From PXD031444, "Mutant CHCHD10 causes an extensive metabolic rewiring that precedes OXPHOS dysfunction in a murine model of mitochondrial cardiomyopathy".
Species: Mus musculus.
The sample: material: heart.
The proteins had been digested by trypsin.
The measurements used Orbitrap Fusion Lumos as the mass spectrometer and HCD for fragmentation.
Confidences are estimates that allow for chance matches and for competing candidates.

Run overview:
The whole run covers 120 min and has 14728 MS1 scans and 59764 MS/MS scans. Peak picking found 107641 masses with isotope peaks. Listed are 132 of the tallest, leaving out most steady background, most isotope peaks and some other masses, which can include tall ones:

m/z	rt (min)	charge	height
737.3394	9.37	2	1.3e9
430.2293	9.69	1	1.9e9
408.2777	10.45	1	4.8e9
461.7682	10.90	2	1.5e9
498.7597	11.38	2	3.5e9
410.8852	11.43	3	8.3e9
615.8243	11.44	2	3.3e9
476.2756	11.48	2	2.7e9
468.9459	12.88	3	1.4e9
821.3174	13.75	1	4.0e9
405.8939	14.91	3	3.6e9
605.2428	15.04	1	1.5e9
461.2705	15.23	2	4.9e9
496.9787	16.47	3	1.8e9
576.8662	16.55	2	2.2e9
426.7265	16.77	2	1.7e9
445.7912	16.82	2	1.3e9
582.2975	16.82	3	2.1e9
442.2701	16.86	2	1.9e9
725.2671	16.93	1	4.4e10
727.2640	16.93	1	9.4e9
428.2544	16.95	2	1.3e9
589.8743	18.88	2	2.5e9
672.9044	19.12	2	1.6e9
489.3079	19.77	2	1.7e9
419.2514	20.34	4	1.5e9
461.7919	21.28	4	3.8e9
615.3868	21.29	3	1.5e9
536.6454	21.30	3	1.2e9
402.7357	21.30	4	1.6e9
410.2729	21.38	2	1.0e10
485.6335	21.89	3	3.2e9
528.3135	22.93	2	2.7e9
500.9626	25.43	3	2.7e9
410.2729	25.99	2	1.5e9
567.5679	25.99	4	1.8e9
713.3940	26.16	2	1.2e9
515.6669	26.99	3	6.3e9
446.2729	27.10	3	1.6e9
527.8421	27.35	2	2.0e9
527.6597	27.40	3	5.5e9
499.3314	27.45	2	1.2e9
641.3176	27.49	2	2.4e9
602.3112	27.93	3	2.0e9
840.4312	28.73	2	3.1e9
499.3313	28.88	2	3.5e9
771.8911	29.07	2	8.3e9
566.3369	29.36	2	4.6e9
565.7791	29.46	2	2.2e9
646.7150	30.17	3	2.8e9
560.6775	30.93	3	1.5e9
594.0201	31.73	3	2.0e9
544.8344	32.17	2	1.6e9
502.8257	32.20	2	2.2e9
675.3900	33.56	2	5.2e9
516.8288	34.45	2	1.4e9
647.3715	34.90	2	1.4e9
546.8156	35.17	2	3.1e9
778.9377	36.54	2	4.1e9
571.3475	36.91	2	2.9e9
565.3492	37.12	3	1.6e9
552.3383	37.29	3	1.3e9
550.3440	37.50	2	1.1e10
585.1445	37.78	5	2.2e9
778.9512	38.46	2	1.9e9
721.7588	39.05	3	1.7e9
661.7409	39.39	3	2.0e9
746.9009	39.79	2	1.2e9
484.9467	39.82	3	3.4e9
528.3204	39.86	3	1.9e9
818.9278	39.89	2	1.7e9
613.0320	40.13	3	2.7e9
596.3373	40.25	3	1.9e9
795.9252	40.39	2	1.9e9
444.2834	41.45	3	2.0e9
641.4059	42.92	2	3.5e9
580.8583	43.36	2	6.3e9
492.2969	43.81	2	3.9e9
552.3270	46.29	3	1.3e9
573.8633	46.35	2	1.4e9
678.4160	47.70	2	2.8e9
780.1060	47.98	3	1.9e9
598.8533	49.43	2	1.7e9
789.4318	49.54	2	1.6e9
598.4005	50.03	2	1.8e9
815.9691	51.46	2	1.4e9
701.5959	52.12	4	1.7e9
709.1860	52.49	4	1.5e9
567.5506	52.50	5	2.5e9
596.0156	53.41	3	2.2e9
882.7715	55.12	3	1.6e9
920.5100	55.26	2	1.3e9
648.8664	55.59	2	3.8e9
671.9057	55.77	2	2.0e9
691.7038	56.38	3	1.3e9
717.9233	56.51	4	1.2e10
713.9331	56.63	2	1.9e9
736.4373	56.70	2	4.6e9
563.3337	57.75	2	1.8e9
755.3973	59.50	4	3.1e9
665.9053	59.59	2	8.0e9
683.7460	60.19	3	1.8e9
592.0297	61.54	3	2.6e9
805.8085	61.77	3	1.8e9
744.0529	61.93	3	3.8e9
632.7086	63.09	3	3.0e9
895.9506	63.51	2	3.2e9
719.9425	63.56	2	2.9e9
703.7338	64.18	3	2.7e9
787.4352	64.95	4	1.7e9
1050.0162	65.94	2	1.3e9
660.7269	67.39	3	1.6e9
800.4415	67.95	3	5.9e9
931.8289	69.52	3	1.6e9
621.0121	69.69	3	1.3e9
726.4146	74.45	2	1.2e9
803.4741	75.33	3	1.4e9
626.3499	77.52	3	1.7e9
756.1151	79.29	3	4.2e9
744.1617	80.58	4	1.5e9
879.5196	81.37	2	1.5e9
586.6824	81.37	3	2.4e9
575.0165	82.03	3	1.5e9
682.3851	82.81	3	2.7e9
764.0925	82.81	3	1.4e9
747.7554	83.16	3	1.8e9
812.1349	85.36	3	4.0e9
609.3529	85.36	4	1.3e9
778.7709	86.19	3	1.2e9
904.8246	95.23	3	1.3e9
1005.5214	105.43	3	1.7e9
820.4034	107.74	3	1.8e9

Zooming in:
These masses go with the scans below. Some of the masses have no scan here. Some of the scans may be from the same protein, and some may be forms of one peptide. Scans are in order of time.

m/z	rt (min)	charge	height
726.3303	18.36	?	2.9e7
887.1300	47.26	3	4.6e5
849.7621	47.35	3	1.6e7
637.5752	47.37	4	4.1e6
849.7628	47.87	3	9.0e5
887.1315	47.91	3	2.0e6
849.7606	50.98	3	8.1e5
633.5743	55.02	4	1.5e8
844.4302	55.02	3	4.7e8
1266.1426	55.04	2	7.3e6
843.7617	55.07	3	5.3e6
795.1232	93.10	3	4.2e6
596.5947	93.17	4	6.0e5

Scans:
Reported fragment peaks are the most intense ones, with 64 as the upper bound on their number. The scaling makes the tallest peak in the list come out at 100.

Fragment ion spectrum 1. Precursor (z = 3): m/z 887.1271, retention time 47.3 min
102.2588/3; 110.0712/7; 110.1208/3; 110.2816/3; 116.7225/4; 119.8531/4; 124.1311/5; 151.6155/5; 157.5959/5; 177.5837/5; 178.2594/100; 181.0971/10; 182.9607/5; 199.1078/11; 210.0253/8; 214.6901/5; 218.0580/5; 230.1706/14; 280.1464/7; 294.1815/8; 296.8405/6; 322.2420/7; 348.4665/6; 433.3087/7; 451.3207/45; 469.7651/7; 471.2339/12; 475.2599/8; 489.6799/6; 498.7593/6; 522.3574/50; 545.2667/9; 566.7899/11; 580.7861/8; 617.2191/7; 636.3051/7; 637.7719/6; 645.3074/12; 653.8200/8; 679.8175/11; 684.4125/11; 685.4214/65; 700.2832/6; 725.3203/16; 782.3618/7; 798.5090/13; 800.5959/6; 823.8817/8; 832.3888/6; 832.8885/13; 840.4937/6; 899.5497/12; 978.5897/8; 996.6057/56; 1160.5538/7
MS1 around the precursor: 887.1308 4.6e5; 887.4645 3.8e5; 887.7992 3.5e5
Assigned peaks:
- y1 +K[TMTpro], 451.32
- y2 +A, 522.36
- y3 +Y, 685.42
- y4 +I, 798.51
- y5 +T, 899.55
- y6 +P, 996.61
- b1 +[TMTpro]-K, 433.31
- b3 +HN, 684.41
- b6(2+) +NC[Carbamidomethyl]M, 545.27
- b7 +A, 1160.55
- b7(2+), 580.79
- b8(2+) +E, 645.31
- b9(2+) +C[Carbamidomethyl], 725.32
- b11(2+) +LT, 832.39
- y6-H2O, 978.59
- b5-NH3(2+), 471.23
- b8-H2O(2+), 636.31
- b11-NH3(2+), 823.88
- int. TP-H2O, 181.10
- int. TP, 199.11
- immonium H, 110.07
Suggested sequence: [TMTpro]-KHNNC[Carbamidomethyl]MAEC[Carbamidomethyl]LTPTIYAK[TMTpro], leaning, 80%; K[TMTpro]HNNC[Carbamidomethyl]MAEC[Carbamidomethyl]LTPTIYAK[TMTpro], doubtful, 20%

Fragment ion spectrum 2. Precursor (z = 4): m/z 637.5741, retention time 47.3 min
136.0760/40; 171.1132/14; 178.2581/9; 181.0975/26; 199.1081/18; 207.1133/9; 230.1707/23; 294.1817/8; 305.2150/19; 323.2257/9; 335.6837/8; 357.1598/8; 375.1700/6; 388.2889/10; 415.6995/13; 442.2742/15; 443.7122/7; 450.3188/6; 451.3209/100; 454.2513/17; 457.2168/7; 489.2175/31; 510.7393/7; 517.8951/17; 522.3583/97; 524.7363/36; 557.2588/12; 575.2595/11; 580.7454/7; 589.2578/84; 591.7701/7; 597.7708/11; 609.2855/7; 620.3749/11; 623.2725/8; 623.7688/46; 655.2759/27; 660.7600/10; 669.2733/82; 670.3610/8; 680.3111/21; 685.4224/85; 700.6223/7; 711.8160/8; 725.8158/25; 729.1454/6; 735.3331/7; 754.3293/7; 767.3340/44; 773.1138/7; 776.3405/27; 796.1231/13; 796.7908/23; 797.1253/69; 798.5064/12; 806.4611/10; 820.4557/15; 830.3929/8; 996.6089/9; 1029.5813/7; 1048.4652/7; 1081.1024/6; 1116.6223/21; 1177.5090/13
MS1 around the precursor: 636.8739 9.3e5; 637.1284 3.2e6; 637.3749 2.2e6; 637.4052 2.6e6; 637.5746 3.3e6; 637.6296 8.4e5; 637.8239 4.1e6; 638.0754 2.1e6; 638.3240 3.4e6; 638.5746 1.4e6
Assigned peaks:
- y1 +K[TMTpro], 451.32
- y2 +A, 522.36
- y3 +Y, 685.42
- y4 +I, 798.51
- y6 +PT, 996.61
- b1 +[TMTpro]-H, 442.27
- b3 +NN, 670.36
- b3(2+), 335.68
- b4 +C[Carbamidomethyl], 830.39
- b4(2+), 415.70
- b5(2+) +M[Oxidation], 489.22
- b6 +A, 1048.47
- b6(2+), 524.74
- b7 +E, 1177.51
- b7(2+), 589.26
- b8(2+) +C[Carbamidomethyl], 669.27
- b9(2+) +L, 725.82
- b10(2+) +T, 776.34
- b7-NH3(2+), 580.75
- b8-NH3(2+), 660.76
- b10-H2O(2+), 767.33
- int. TP-CO, 171.11
- int. TP-H2O, 181.10
- int. TP, 199.11
- int. C[Carbamidomethyl]LT-H2O, 357.16
- int. C[Carbamidomethyl]LT, 375.17
- immonium Y, 136.08
- tag ion, 305.22
Suggested sequence: [TMTpro]-HNNC[Carbamidomethyl]M[Oxidation]AEC[Carbamidomethyl]LTPTIYAK[TMTpro], confident, 99%

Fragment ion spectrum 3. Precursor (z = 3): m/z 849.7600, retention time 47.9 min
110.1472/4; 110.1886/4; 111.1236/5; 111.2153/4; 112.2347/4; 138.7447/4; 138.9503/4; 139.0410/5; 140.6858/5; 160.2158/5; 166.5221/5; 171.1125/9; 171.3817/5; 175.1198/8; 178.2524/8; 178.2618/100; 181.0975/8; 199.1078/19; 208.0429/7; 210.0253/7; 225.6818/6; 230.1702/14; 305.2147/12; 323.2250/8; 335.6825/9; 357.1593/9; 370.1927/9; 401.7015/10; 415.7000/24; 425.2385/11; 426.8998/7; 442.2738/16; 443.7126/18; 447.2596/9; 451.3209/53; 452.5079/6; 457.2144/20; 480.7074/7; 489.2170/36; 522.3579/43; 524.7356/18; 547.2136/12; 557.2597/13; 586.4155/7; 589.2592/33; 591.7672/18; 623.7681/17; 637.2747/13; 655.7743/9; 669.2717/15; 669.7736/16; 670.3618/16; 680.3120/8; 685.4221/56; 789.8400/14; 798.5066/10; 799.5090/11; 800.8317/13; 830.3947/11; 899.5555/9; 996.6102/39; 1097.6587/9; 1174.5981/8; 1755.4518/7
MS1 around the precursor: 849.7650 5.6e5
The same neutral mass as scan 2, in a different charge state. Shared peaks include that scan's b6(2+), b7(2+), b8(2+), y1, y2, y3, y4 and y6.
Assigned peaks:
- y1 +K[TMTpro], 451.32
- y2 +A, 522.36
- y3 +Y, 685.42
- y4 +I, 798.51
- y5 +T, 899.56
- y6 +P, 996.61
- y7 +T, 1097.66
- b1 +[TMTpro]-H, 442.27
- b3 +NN, 670.36
- b3(2+), 335.68
- b4 +C[Carbamidomethyl], 830.39
- b4(2+), 415.70
- b5(2+) +M[Oxidation], 489.22
- b6(2+) +A, 524.74
- b7(2+) +E, 589.26
- b8(2+) +C[Carbamidomethyl], 669.27
- b5-NH3(2+), 480.71
- int. TP-CO, 171.11
- int. TP-H2O, 181.10
- int. TP, 199.11
- tag ion, 305.21
- b8(2+) M+1, 669.77
Suggested sequence: [TMTpro]-HNNC[Carbamidomethyl]M[Oxidation]AEC[Carbamidomethyl]LTPTIYAK[TMTpro], confident, 99%

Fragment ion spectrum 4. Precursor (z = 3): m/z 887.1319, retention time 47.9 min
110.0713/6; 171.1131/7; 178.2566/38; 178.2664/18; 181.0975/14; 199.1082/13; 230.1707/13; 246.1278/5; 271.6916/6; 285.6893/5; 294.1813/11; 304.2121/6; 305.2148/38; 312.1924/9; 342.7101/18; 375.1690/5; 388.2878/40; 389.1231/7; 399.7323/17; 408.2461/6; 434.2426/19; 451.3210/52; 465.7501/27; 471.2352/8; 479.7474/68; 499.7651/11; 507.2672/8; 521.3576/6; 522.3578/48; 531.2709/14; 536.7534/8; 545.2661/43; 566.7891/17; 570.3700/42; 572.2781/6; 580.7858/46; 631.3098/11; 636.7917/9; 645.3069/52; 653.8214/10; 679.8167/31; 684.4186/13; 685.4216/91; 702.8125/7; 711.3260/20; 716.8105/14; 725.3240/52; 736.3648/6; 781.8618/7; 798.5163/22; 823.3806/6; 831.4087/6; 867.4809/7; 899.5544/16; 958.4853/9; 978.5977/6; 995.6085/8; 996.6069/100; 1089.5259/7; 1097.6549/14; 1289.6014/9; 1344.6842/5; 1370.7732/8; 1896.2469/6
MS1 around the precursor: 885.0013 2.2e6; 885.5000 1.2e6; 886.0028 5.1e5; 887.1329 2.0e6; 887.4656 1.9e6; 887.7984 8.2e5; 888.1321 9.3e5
Against scan 2, the neutral mass is about 112.11 Da heavier. Recurring here: scan 2's y1, y2, y3 and y6. Shifted by that mass, divided by the ion's charge: that scan's b5(2+) to 545.27 (b6(2+) here), b6(2+) to 580.79 (b7(2+) here), b7 to 1289.60 (b8 here), b7(2+) to 645.31 (b8(2+) here), b8(2+) to 725.32 (b9(2+) here).
Assigned peaks:
- y1 +K[TMTpro], 451.32
- y2 +A, 522.36
- y3 +Y, 685.42
- y5 +TI, 899.55
- y6 +P, 996.61
- y7 +T, 1097.65
- y9 +C[Carbamidomethyl]L, 1370.77
- b2 +K[TMTpro]H, 570.37
- b2(2+), 285.69
- b3 +N, 684.42
- b3(2+), 342.71
- b4(2+) +N, 399.73
- b5 +C[Carbamidomethyl], 958.49
- b5(2+), 479.75
- b6 +M, 1089.53
- b6(2+), 545.27
- b7(2+) +A, 580.79
- b8 +E, 1289.60
- b8(2+), 645.31
- b9(2+) +C[Carbamidomethyl], 725.32
- b10(2+) +L, 781.86
- y6-H2O, 978.60
- b5-NH3(2+), 471.24
- b6-NH3(2+), 536.75
- b7-NH3(2+), 572.28
- b8-NH3(2+), 636.79
- b9-NH3(2+), 716.81
- b11-H2O(2+), 823.38
- int. TP-CO, 171.11
- int. TP-H2O, 181.10
- int. TP, 199.11
- int. LTP-H2O, 294.18
- int. LTP, 312.19
- int. C[Carbamidomethyl]LT, 375.17
- int. NNC[Carbamidomethyl], 389.12
- immonium H, 110.07
- tag ion, 305.21
Suggested sequence: K[TMTpro]HNNC[Carbamidomethyl]MAEC[Carbamidomethyl]LTPTIYAK[TMTpro], tentative, 60%; [TMTpro]-KHNNC[Carbamidomethyl]MAEC[Carbamidomethyl]LTPTIYAK[TMTpro], tentative, 40%

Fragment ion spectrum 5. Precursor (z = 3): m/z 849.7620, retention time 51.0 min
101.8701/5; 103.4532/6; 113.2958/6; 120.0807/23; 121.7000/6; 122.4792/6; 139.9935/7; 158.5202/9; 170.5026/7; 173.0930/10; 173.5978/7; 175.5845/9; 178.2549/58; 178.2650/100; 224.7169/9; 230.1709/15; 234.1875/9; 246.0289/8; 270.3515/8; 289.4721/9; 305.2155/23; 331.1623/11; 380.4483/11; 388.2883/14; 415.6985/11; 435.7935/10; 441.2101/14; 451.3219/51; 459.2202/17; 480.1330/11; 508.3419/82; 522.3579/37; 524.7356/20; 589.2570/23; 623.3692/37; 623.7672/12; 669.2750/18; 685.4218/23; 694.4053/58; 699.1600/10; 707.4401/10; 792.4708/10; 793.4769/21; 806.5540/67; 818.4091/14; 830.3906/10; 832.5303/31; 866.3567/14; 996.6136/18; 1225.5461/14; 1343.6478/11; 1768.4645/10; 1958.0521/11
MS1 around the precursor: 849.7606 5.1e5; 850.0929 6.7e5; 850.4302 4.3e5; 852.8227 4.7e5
Same neutral mass as scan 2, in a different charge state, but 4 min later. Shared peaks include scan 2's b4(2+), b6(2+), b7(2+), b8(2+), y1, y2, y3 and y6.
Assigned peaks:
- y1 +K[TMTpro], 451.32
- y2 +A, 522.36
- y3 +Y, 685.42
- y6 +PTI, 996.61
- b4, 830.39
- b4(2+), 415.70
- b6(2+) +M[Oxidation]A, 524.74
- b7(2+) +E, 589.26
- b8(2+) +C[Carbamidomethyl], 669.28
- tag ion, 305.22
Suggested sequence: [TMTpro]-HNNC[Carbamidomethyl]M[Oxidation]AEC[Carbamidomethyl]LTPTIYAK[TMTpro], confident, 99%

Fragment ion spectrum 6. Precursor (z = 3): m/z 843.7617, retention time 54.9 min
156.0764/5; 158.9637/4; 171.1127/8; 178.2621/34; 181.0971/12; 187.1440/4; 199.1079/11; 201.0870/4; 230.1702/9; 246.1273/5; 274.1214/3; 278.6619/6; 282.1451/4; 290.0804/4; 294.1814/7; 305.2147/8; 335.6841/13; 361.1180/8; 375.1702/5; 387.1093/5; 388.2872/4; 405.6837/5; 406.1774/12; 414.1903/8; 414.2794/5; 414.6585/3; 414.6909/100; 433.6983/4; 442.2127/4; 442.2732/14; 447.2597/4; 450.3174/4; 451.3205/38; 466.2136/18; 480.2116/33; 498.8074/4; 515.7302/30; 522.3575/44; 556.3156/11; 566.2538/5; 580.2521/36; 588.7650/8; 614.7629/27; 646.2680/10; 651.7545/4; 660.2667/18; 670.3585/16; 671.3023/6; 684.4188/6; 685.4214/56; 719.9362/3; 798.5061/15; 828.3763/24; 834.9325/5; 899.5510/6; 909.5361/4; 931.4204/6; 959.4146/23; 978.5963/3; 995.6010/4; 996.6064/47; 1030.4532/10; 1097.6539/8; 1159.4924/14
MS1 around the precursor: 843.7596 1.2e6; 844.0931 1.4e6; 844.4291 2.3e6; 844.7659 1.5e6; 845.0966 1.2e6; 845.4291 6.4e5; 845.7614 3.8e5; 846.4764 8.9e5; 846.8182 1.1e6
Assigned peaks:
- y1 +K[TMTpro], 451.32
- y2 +A, 522.36
- y3 +Y, 685.42
- y4 +I, 798.51
- y5 +T, 899.55
- y6 +P, 996.61
- y6(2+), 498.81
- y7 +T, 1097.65
- b1 +[TMTpro]-H, 442.27
- b2 +N, 556.32
- b2(2+), 278.66
- b3 +N, 670.36
- b3(2+), 335.68
- b7, 1159.49
- b7(2+), 580.25
- b8(2+) +C[Carbamidomethyl], 660.27
- y6-H2O, 978.60
- b5-H2O, 959.41
- b5-H2O(2+), 480.21
- b6-H2O, 1030.45
- b6-H2O(2+), 515.73
- b8-NH3(2+), 651.75
- a1, 414.28
- int. TP-CO, 171.11
- int. TP-H2O, 181.10
- int. TP, 199.11
- int. C[Carbamidomethyl]L-CO, 246.13
- int. C[Carbamidomethyl]L, 274.12
- int. C[Carbamidomethyl]LT, 375.17
- tag ion, 305.21
Suggested sequence: [TMTpro]-HNNC[Carbamidomethyl]M[Oxidation]AE[Dehydrated]C[Carbamidomethyl]LTPTIYAK[TMTpro], doubtful, 35%

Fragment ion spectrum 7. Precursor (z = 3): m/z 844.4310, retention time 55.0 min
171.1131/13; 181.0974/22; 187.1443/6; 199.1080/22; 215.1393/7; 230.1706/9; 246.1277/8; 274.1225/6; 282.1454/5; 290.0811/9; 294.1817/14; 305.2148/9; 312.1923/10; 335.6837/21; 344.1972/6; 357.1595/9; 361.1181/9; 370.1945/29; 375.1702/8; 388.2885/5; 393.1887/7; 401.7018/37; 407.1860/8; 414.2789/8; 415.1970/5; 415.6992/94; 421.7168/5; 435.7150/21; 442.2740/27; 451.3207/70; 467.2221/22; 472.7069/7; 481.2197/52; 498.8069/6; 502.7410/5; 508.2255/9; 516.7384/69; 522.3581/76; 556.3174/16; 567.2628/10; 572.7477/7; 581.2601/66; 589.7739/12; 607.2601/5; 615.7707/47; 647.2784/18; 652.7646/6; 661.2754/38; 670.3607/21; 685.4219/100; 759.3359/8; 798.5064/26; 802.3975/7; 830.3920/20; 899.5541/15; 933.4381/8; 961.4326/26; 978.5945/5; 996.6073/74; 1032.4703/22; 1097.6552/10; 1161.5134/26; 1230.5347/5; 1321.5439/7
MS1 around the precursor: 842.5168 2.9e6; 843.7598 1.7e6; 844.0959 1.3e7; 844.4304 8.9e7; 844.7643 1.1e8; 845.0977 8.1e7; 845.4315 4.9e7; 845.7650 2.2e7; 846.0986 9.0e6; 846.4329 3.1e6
Against scan 3, this peptide measures about 15.99 Da lighter. Shared peaks include scan 3's b4(2+), y1, y2, y3, y4, y5, y6 and y7. Moved by the same mass, divided by the ion's charge: scan 3's b5(2+) to 481.22, b6(2+) to 516.74, b7(2+) to 581.26, b8(2+) to 661.28.
Assigned peaks:
- y1 +K[TMTpro], 451.32
- y2 +A, 522.36
- y3 +Y, 685.42
- y4 +I, 798.51
- y5 +T, 899.55
- y6 +P, 996.61
- y6(2+), 498.81
- y7 +T, 1097.66
- b1 +[TMTpro]-H, 442.27
- b2 +N, 556.32
- b3 +N, 670.36
- b3(2+), 335.68
- b4 +C[Carbamidomethyl], 830.39
- b4(2+), 415.70
- b5 +M, 961.43
- b5(2+), 481.22
- b6 +A, 1032.47
- b6(2+), 516.74
- b7 +E, 1161.51
- b7(2+), 581.26
- b8 +C[Carbamidomethyl], 1321.54
- b8(2+), 661.28
- y6-H2O, 978.59
- b4-NH3(2+), 407.19
- b5-NH3(2+), 472.71
- b6-NH3(2+), 508.23
- b7-NH3(2+), 572.75
- b8-NH3(2+), 652.76
- b10-H2O(2+), 759.34
- a1, 414.28
- a4, 802.40
- a5, 933.44
- int. TP-CO, 171.11
- int. TP-H2O, 181.10
- int. LT-CO, 187.14
- int. TP, 199.11
- int. LT, 215.14
- int. C[Carbamidomethyl]L-CO, 246.13
- int. C[Carbamidomethyl]L, 274.12
- int. EC[Carbamidomethyl], 290.08
- int. LTP-H2O, 294.18
- int. LTP, 312.19
- int. C[Carbamidomethyl]LT-H2O, 357.16
- int. AEC[Carbamidomethyl], 361.12
- int. C[Carbamidomethyl]LT, 375.17
- tag ion, 305.21
Suggested sequence: [TMTpro]-HNNC[Carbamidomethyl]MAEC[Carbamidomethyl]LTPTIYAK[TMTpro], confident, 99%

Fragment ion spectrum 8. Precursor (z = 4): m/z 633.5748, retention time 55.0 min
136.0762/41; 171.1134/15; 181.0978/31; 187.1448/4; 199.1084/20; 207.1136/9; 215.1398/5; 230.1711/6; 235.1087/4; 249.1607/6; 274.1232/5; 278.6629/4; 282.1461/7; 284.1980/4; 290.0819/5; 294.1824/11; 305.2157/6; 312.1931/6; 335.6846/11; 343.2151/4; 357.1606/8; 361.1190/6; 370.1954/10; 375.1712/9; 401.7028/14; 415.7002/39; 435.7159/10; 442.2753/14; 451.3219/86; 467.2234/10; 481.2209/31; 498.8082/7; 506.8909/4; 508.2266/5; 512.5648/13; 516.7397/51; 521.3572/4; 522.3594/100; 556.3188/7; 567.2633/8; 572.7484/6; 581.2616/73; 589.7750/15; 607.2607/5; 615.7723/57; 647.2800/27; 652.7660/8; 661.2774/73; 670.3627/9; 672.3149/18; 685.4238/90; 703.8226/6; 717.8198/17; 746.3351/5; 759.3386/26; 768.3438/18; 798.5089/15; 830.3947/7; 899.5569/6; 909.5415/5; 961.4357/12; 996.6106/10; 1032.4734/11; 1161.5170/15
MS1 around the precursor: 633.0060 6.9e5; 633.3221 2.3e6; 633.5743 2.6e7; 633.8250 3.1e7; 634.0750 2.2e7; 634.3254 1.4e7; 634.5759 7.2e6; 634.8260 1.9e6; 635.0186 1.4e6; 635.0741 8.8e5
Same neutral mass as scan 7, at another charge and at about the same time. Shared peaks include that scan's b8(2+), y1, y2, y3, y4, y5, y6 and y6(2+).
Assigned peaks:
- y1 +K[TMTpro], 451.32
- y2 +A, 522.36
- y3 +Y, 685.42
- y3(2+), 343.22
- y4 +I, 798.51
- y5 +T, 899.56
- y6 +P, 996.61
- y6(2+), 498.81
- b1 +[TMTpro]-H, 442.28
- b2 +N, 556.32
- b2(2+), 278.66
- b3 +N, 670.36
- b3(2+), 335.68
- b4 +C[Carbamidomethyl], 830.39
- b4(2+), 415.70
- b5 +M, 961.44
- b5(2+), 481.22
- b6 +A, 1032.47
- b6(2+), 516.74
- b7 +E, 1161.52
- b7(2+), 581.26
- b8(2+) +C[Carbamidomethyl], 661.28
- b9(2+) +L, 717.82
- b10(2+) +T, 768.34
- b6-NH3(2+), 508.23
- b7-NH3(2+), 572.75
- b8-NH3(2+), 652.77
- b10-H2O(2+), 759.34
- int. TP-CO, 171.11
- int. TP-H2O, 181.10
- int. LT-CO, 187.14
- int. TP, 199.11
- int. YA-CO, 207.11
- int. LT, 215.14
- int. YA, 235.11
- int. C[Carbamidomethyl]L, 274.12
- int. EC[Carbamidomethyl], 290.08
- int. LTP-H2O, 294.18
- int. LTP, 312.19
- int. C[Carbamidomethyl]LT-H2O, 357.16
- int. AEC[Carbamidomethyl], 361.12
- int. C[Carbamidomethyl]LT, 375.17
- immonium Y, 136.08
- tag ion, 305.22
Suggested sequence: [TMTpro]-HNNC[Carbamidomethyl]MAEC[Carbamidomethyl]LTPTIYAK[TMTpro], confident, 99%

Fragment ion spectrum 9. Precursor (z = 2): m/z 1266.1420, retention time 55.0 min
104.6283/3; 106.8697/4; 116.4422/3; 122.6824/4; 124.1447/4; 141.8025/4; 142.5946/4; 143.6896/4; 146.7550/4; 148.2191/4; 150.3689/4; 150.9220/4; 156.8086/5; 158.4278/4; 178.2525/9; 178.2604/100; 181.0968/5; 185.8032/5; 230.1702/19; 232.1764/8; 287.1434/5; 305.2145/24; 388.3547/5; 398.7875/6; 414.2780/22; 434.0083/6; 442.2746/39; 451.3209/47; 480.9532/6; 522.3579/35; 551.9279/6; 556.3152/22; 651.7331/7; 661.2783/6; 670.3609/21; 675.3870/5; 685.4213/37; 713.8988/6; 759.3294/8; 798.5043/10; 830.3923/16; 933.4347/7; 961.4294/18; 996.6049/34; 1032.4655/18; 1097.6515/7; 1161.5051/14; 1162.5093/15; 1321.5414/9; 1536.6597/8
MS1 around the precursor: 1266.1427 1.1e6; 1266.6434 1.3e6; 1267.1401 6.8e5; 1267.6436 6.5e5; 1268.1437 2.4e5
The same neutral mass as scan 8, in a different charge state and at about the same time. The peaks in common include scan 8's b6, b7, b8(2+), y1, y2, y3, y4 and y6.
Assigned peaks:
- y1 +K[TMTpro], 451.32
- y2 +A, 522.36
- y3 +Y, 685.42
- y4 +I, 798.50
- y6 +PT, 996.60
- y7 +T, 1097.65
- b1 +[TMTpro]-H, 442.27
- b2 +N, 556.32
- b3 +N, 670.36
- b4 +C[Carbamidomethyl], 830.39
- b5 +M, 961.43
- b6 +A, 1032.47
- b7 +E, 1161.51
- b8 +C[Carbamidomethyl], 1321.54
- b8(2+), 661.28
- b10-H2O(2+), 759.33
- a1, 414.28
- a5, 933.43
- tag ion, 305.21
- b7 M+1, 1162.51
Suggested sequence: [TMTpro]-HNNC[Carbamidomethyl]MAEC[Carbamidomethyl]LTPTIYAK[TMTpro], confident, 99%

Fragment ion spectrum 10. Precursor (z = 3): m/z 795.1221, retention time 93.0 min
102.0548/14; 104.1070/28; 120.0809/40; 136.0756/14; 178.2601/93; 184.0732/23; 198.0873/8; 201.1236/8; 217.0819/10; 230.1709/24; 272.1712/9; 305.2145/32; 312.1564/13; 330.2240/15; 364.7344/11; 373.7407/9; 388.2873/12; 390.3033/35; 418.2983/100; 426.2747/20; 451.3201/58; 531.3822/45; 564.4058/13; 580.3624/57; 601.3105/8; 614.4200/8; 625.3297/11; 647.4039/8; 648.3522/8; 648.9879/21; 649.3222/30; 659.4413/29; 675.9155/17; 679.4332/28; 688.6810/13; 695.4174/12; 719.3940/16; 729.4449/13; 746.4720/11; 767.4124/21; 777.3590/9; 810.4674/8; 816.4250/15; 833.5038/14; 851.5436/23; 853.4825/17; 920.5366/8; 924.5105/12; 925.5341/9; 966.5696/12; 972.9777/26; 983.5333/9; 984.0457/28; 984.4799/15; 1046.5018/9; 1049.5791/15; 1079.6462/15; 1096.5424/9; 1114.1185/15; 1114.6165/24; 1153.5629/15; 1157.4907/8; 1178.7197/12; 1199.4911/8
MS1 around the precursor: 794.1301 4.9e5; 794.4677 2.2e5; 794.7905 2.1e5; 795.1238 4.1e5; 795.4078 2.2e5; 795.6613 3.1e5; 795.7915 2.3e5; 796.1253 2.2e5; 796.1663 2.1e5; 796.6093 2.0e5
Assigned peaks:
- y2 +PR, 272.17
- y4 +FK[TMTpro], 851.54
- y4(2+), 426.27
- y5 +D, 966.57
- y6 +I, 1079.65
- y7 +V, 1178.72
- y14(2+), 983.53
- b1 +[TMTpro]-L, 418.30
- b3 +PV, 614.42
- b4 +D, 729.44
- a1, 390.30
- int. PVD, 312.16
- immonium E, 102.05
- immonium F, 120.08
- tag ion, 305.21
Suggested sequence: [TMTpro]-LPVDEEAFVIDFK[TMTpro]PR, confident, 99%

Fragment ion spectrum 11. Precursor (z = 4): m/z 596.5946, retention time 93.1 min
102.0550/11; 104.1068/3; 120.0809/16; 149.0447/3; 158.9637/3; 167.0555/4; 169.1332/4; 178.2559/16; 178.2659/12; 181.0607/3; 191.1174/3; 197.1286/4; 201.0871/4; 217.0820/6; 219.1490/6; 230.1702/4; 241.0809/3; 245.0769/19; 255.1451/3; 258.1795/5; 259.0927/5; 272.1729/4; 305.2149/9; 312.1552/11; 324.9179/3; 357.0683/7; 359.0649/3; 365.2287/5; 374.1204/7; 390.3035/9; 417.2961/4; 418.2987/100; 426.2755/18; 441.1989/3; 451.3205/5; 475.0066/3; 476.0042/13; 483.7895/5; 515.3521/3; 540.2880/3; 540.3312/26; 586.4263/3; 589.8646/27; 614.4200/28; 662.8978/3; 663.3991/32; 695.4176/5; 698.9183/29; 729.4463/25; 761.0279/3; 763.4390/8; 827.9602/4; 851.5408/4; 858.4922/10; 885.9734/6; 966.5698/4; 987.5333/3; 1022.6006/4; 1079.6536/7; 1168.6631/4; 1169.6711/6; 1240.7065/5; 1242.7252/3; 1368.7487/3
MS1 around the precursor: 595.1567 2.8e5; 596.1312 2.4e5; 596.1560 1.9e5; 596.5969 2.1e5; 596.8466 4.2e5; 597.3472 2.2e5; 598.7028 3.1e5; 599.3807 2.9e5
The same neutral mass as scan 10, in a different charge state and at about the same time. Shared peaks include that scan's b1, b3, b4, y2, y4, y4(2+), y5 and y6.
Assigned peaks:
- y2 +PR, 272.17
- y4 +FK[TMTpro], 851.54
- y4(2+), 426.28
- y5 +D, 966.57
- y5(2+), 483.79
- y6 +I, 1079.65
- y6(2+), 540.33
- y7(2+) +V, 589.86
- y8(2+) +F, 663.40
- y9(2+) +A, 698.92
- y10(2+) +E, 763.44
- y11(2+) +E, 827.96
- b1 +[TMTpro]-L, 418.30
- b2 +P, 515.35
- b3 +V, 614.42
- b4 +D, 729.45
- b5 +E, 858.49
- b6 +E, 987.53
- y2-NH3, 255.15
- a1, 390.30
- a3, 586.43
- int. PV-CO, 169.13
- int. PV, 197.13
- int. EA, 201.09
- int. DE-CO, 217.08
- int. EE-H2O, 241.08
- int. DE, 245.08
- int. EE, 259.09
- int. PVD, 312.16
- int. DEE, 374.12
- int. PVDE, 441.20
- immonium E, 102.06
- immonium F, 120.08
- tag ion, 305.21
Suggested sequence: [TMTpro]-LPVDEEAFVIDFK[TMTpro]PR, confident, 99%

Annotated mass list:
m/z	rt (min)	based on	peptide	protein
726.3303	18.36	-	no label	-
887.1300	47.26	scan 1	[TMTpro]-KHNNC[Carbamidomethyl]MAEC[Carbamidomethyl]LTPTIYAK[TMTpro] (site uncertain)	Ckmt2
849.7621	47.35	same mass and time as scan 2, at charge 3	[TMTpro]-HNNC[Carbamidomethyl]M[Oxidation]AEC[Carbamidomethyl]LTPTIYAK[TMTpro]	Ckmt2
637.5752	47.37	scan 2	[TMTpro]-HNNC[Carbamidomethyl]M[Oxidation]AEC[Carbamidomethyl]LTPTIYAK[TMTpro]	Ckmt2
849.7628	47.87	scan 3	[TMTpro]-HNNC[Carbamidomethyl]M[Oxidation]AEC[Carbamidomethyl]LTPTIYAK[TMTpro]	Ckmt2
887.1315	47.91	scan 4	K[TMTpro]HNNC[Carbamidomethyl]MAEC[Carbamidomethyl]LTPTIYAK[TMTpro] (site uncertain)	Ckmt2
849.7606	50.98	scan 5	[TMTpro]-HNNC[Carbamidomethyl]M[Oxidation]AEC[Carbamidomethyl]LTPTIYAK[TMTpro]	Ckmt2
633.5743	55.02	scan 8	[TMTpro]-HNNC[Carbamidomethyl]MAEC[Carbamidomethyl]LTPTIYAK[TMTpro]	Ckmt2
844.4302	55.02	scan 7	[TMTpro]-HNNC[Carbamidomethyl]MAEC[Carbamidomethyl]LTPTIYAK[TMTpro]	Ckmt2
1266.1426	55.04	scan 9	[TMTpro]-HNNC[Carbamidomethyl]MAEC[Carbamidomethyl]LTPTIYAK[TMTpro]	Ckmt2
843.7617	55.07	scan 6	[TMTpro]-HNNC[Carbamidomethyl]M[Oxidation]AE[Dehydrated]C[Carbamidomethyl]LTPTIYAK[TMTpro] (only a guess)	Ckmt2, if the peptide is right
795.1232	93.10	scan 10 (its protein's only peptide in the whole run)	[TMTpro]-LPVDEEAFVIDFK[TMTpro]PR	Pam (rests on one peptide)
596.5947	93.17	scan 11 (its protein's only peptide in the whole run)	[TMTpro]-LPVDEEAFVIDFK[TMTpro]PR	Pam (rests on one peptide)

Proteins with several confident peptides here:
- Scans 1, 2, 3, 4, 5, 7, 8 and 9: 2 peptides of Creatine kinase S-type, mitochondrial (Ckmt2, Q6P8J7). These scans cover residues 59-75 of its 419 residues. Scan 6 may belong here too.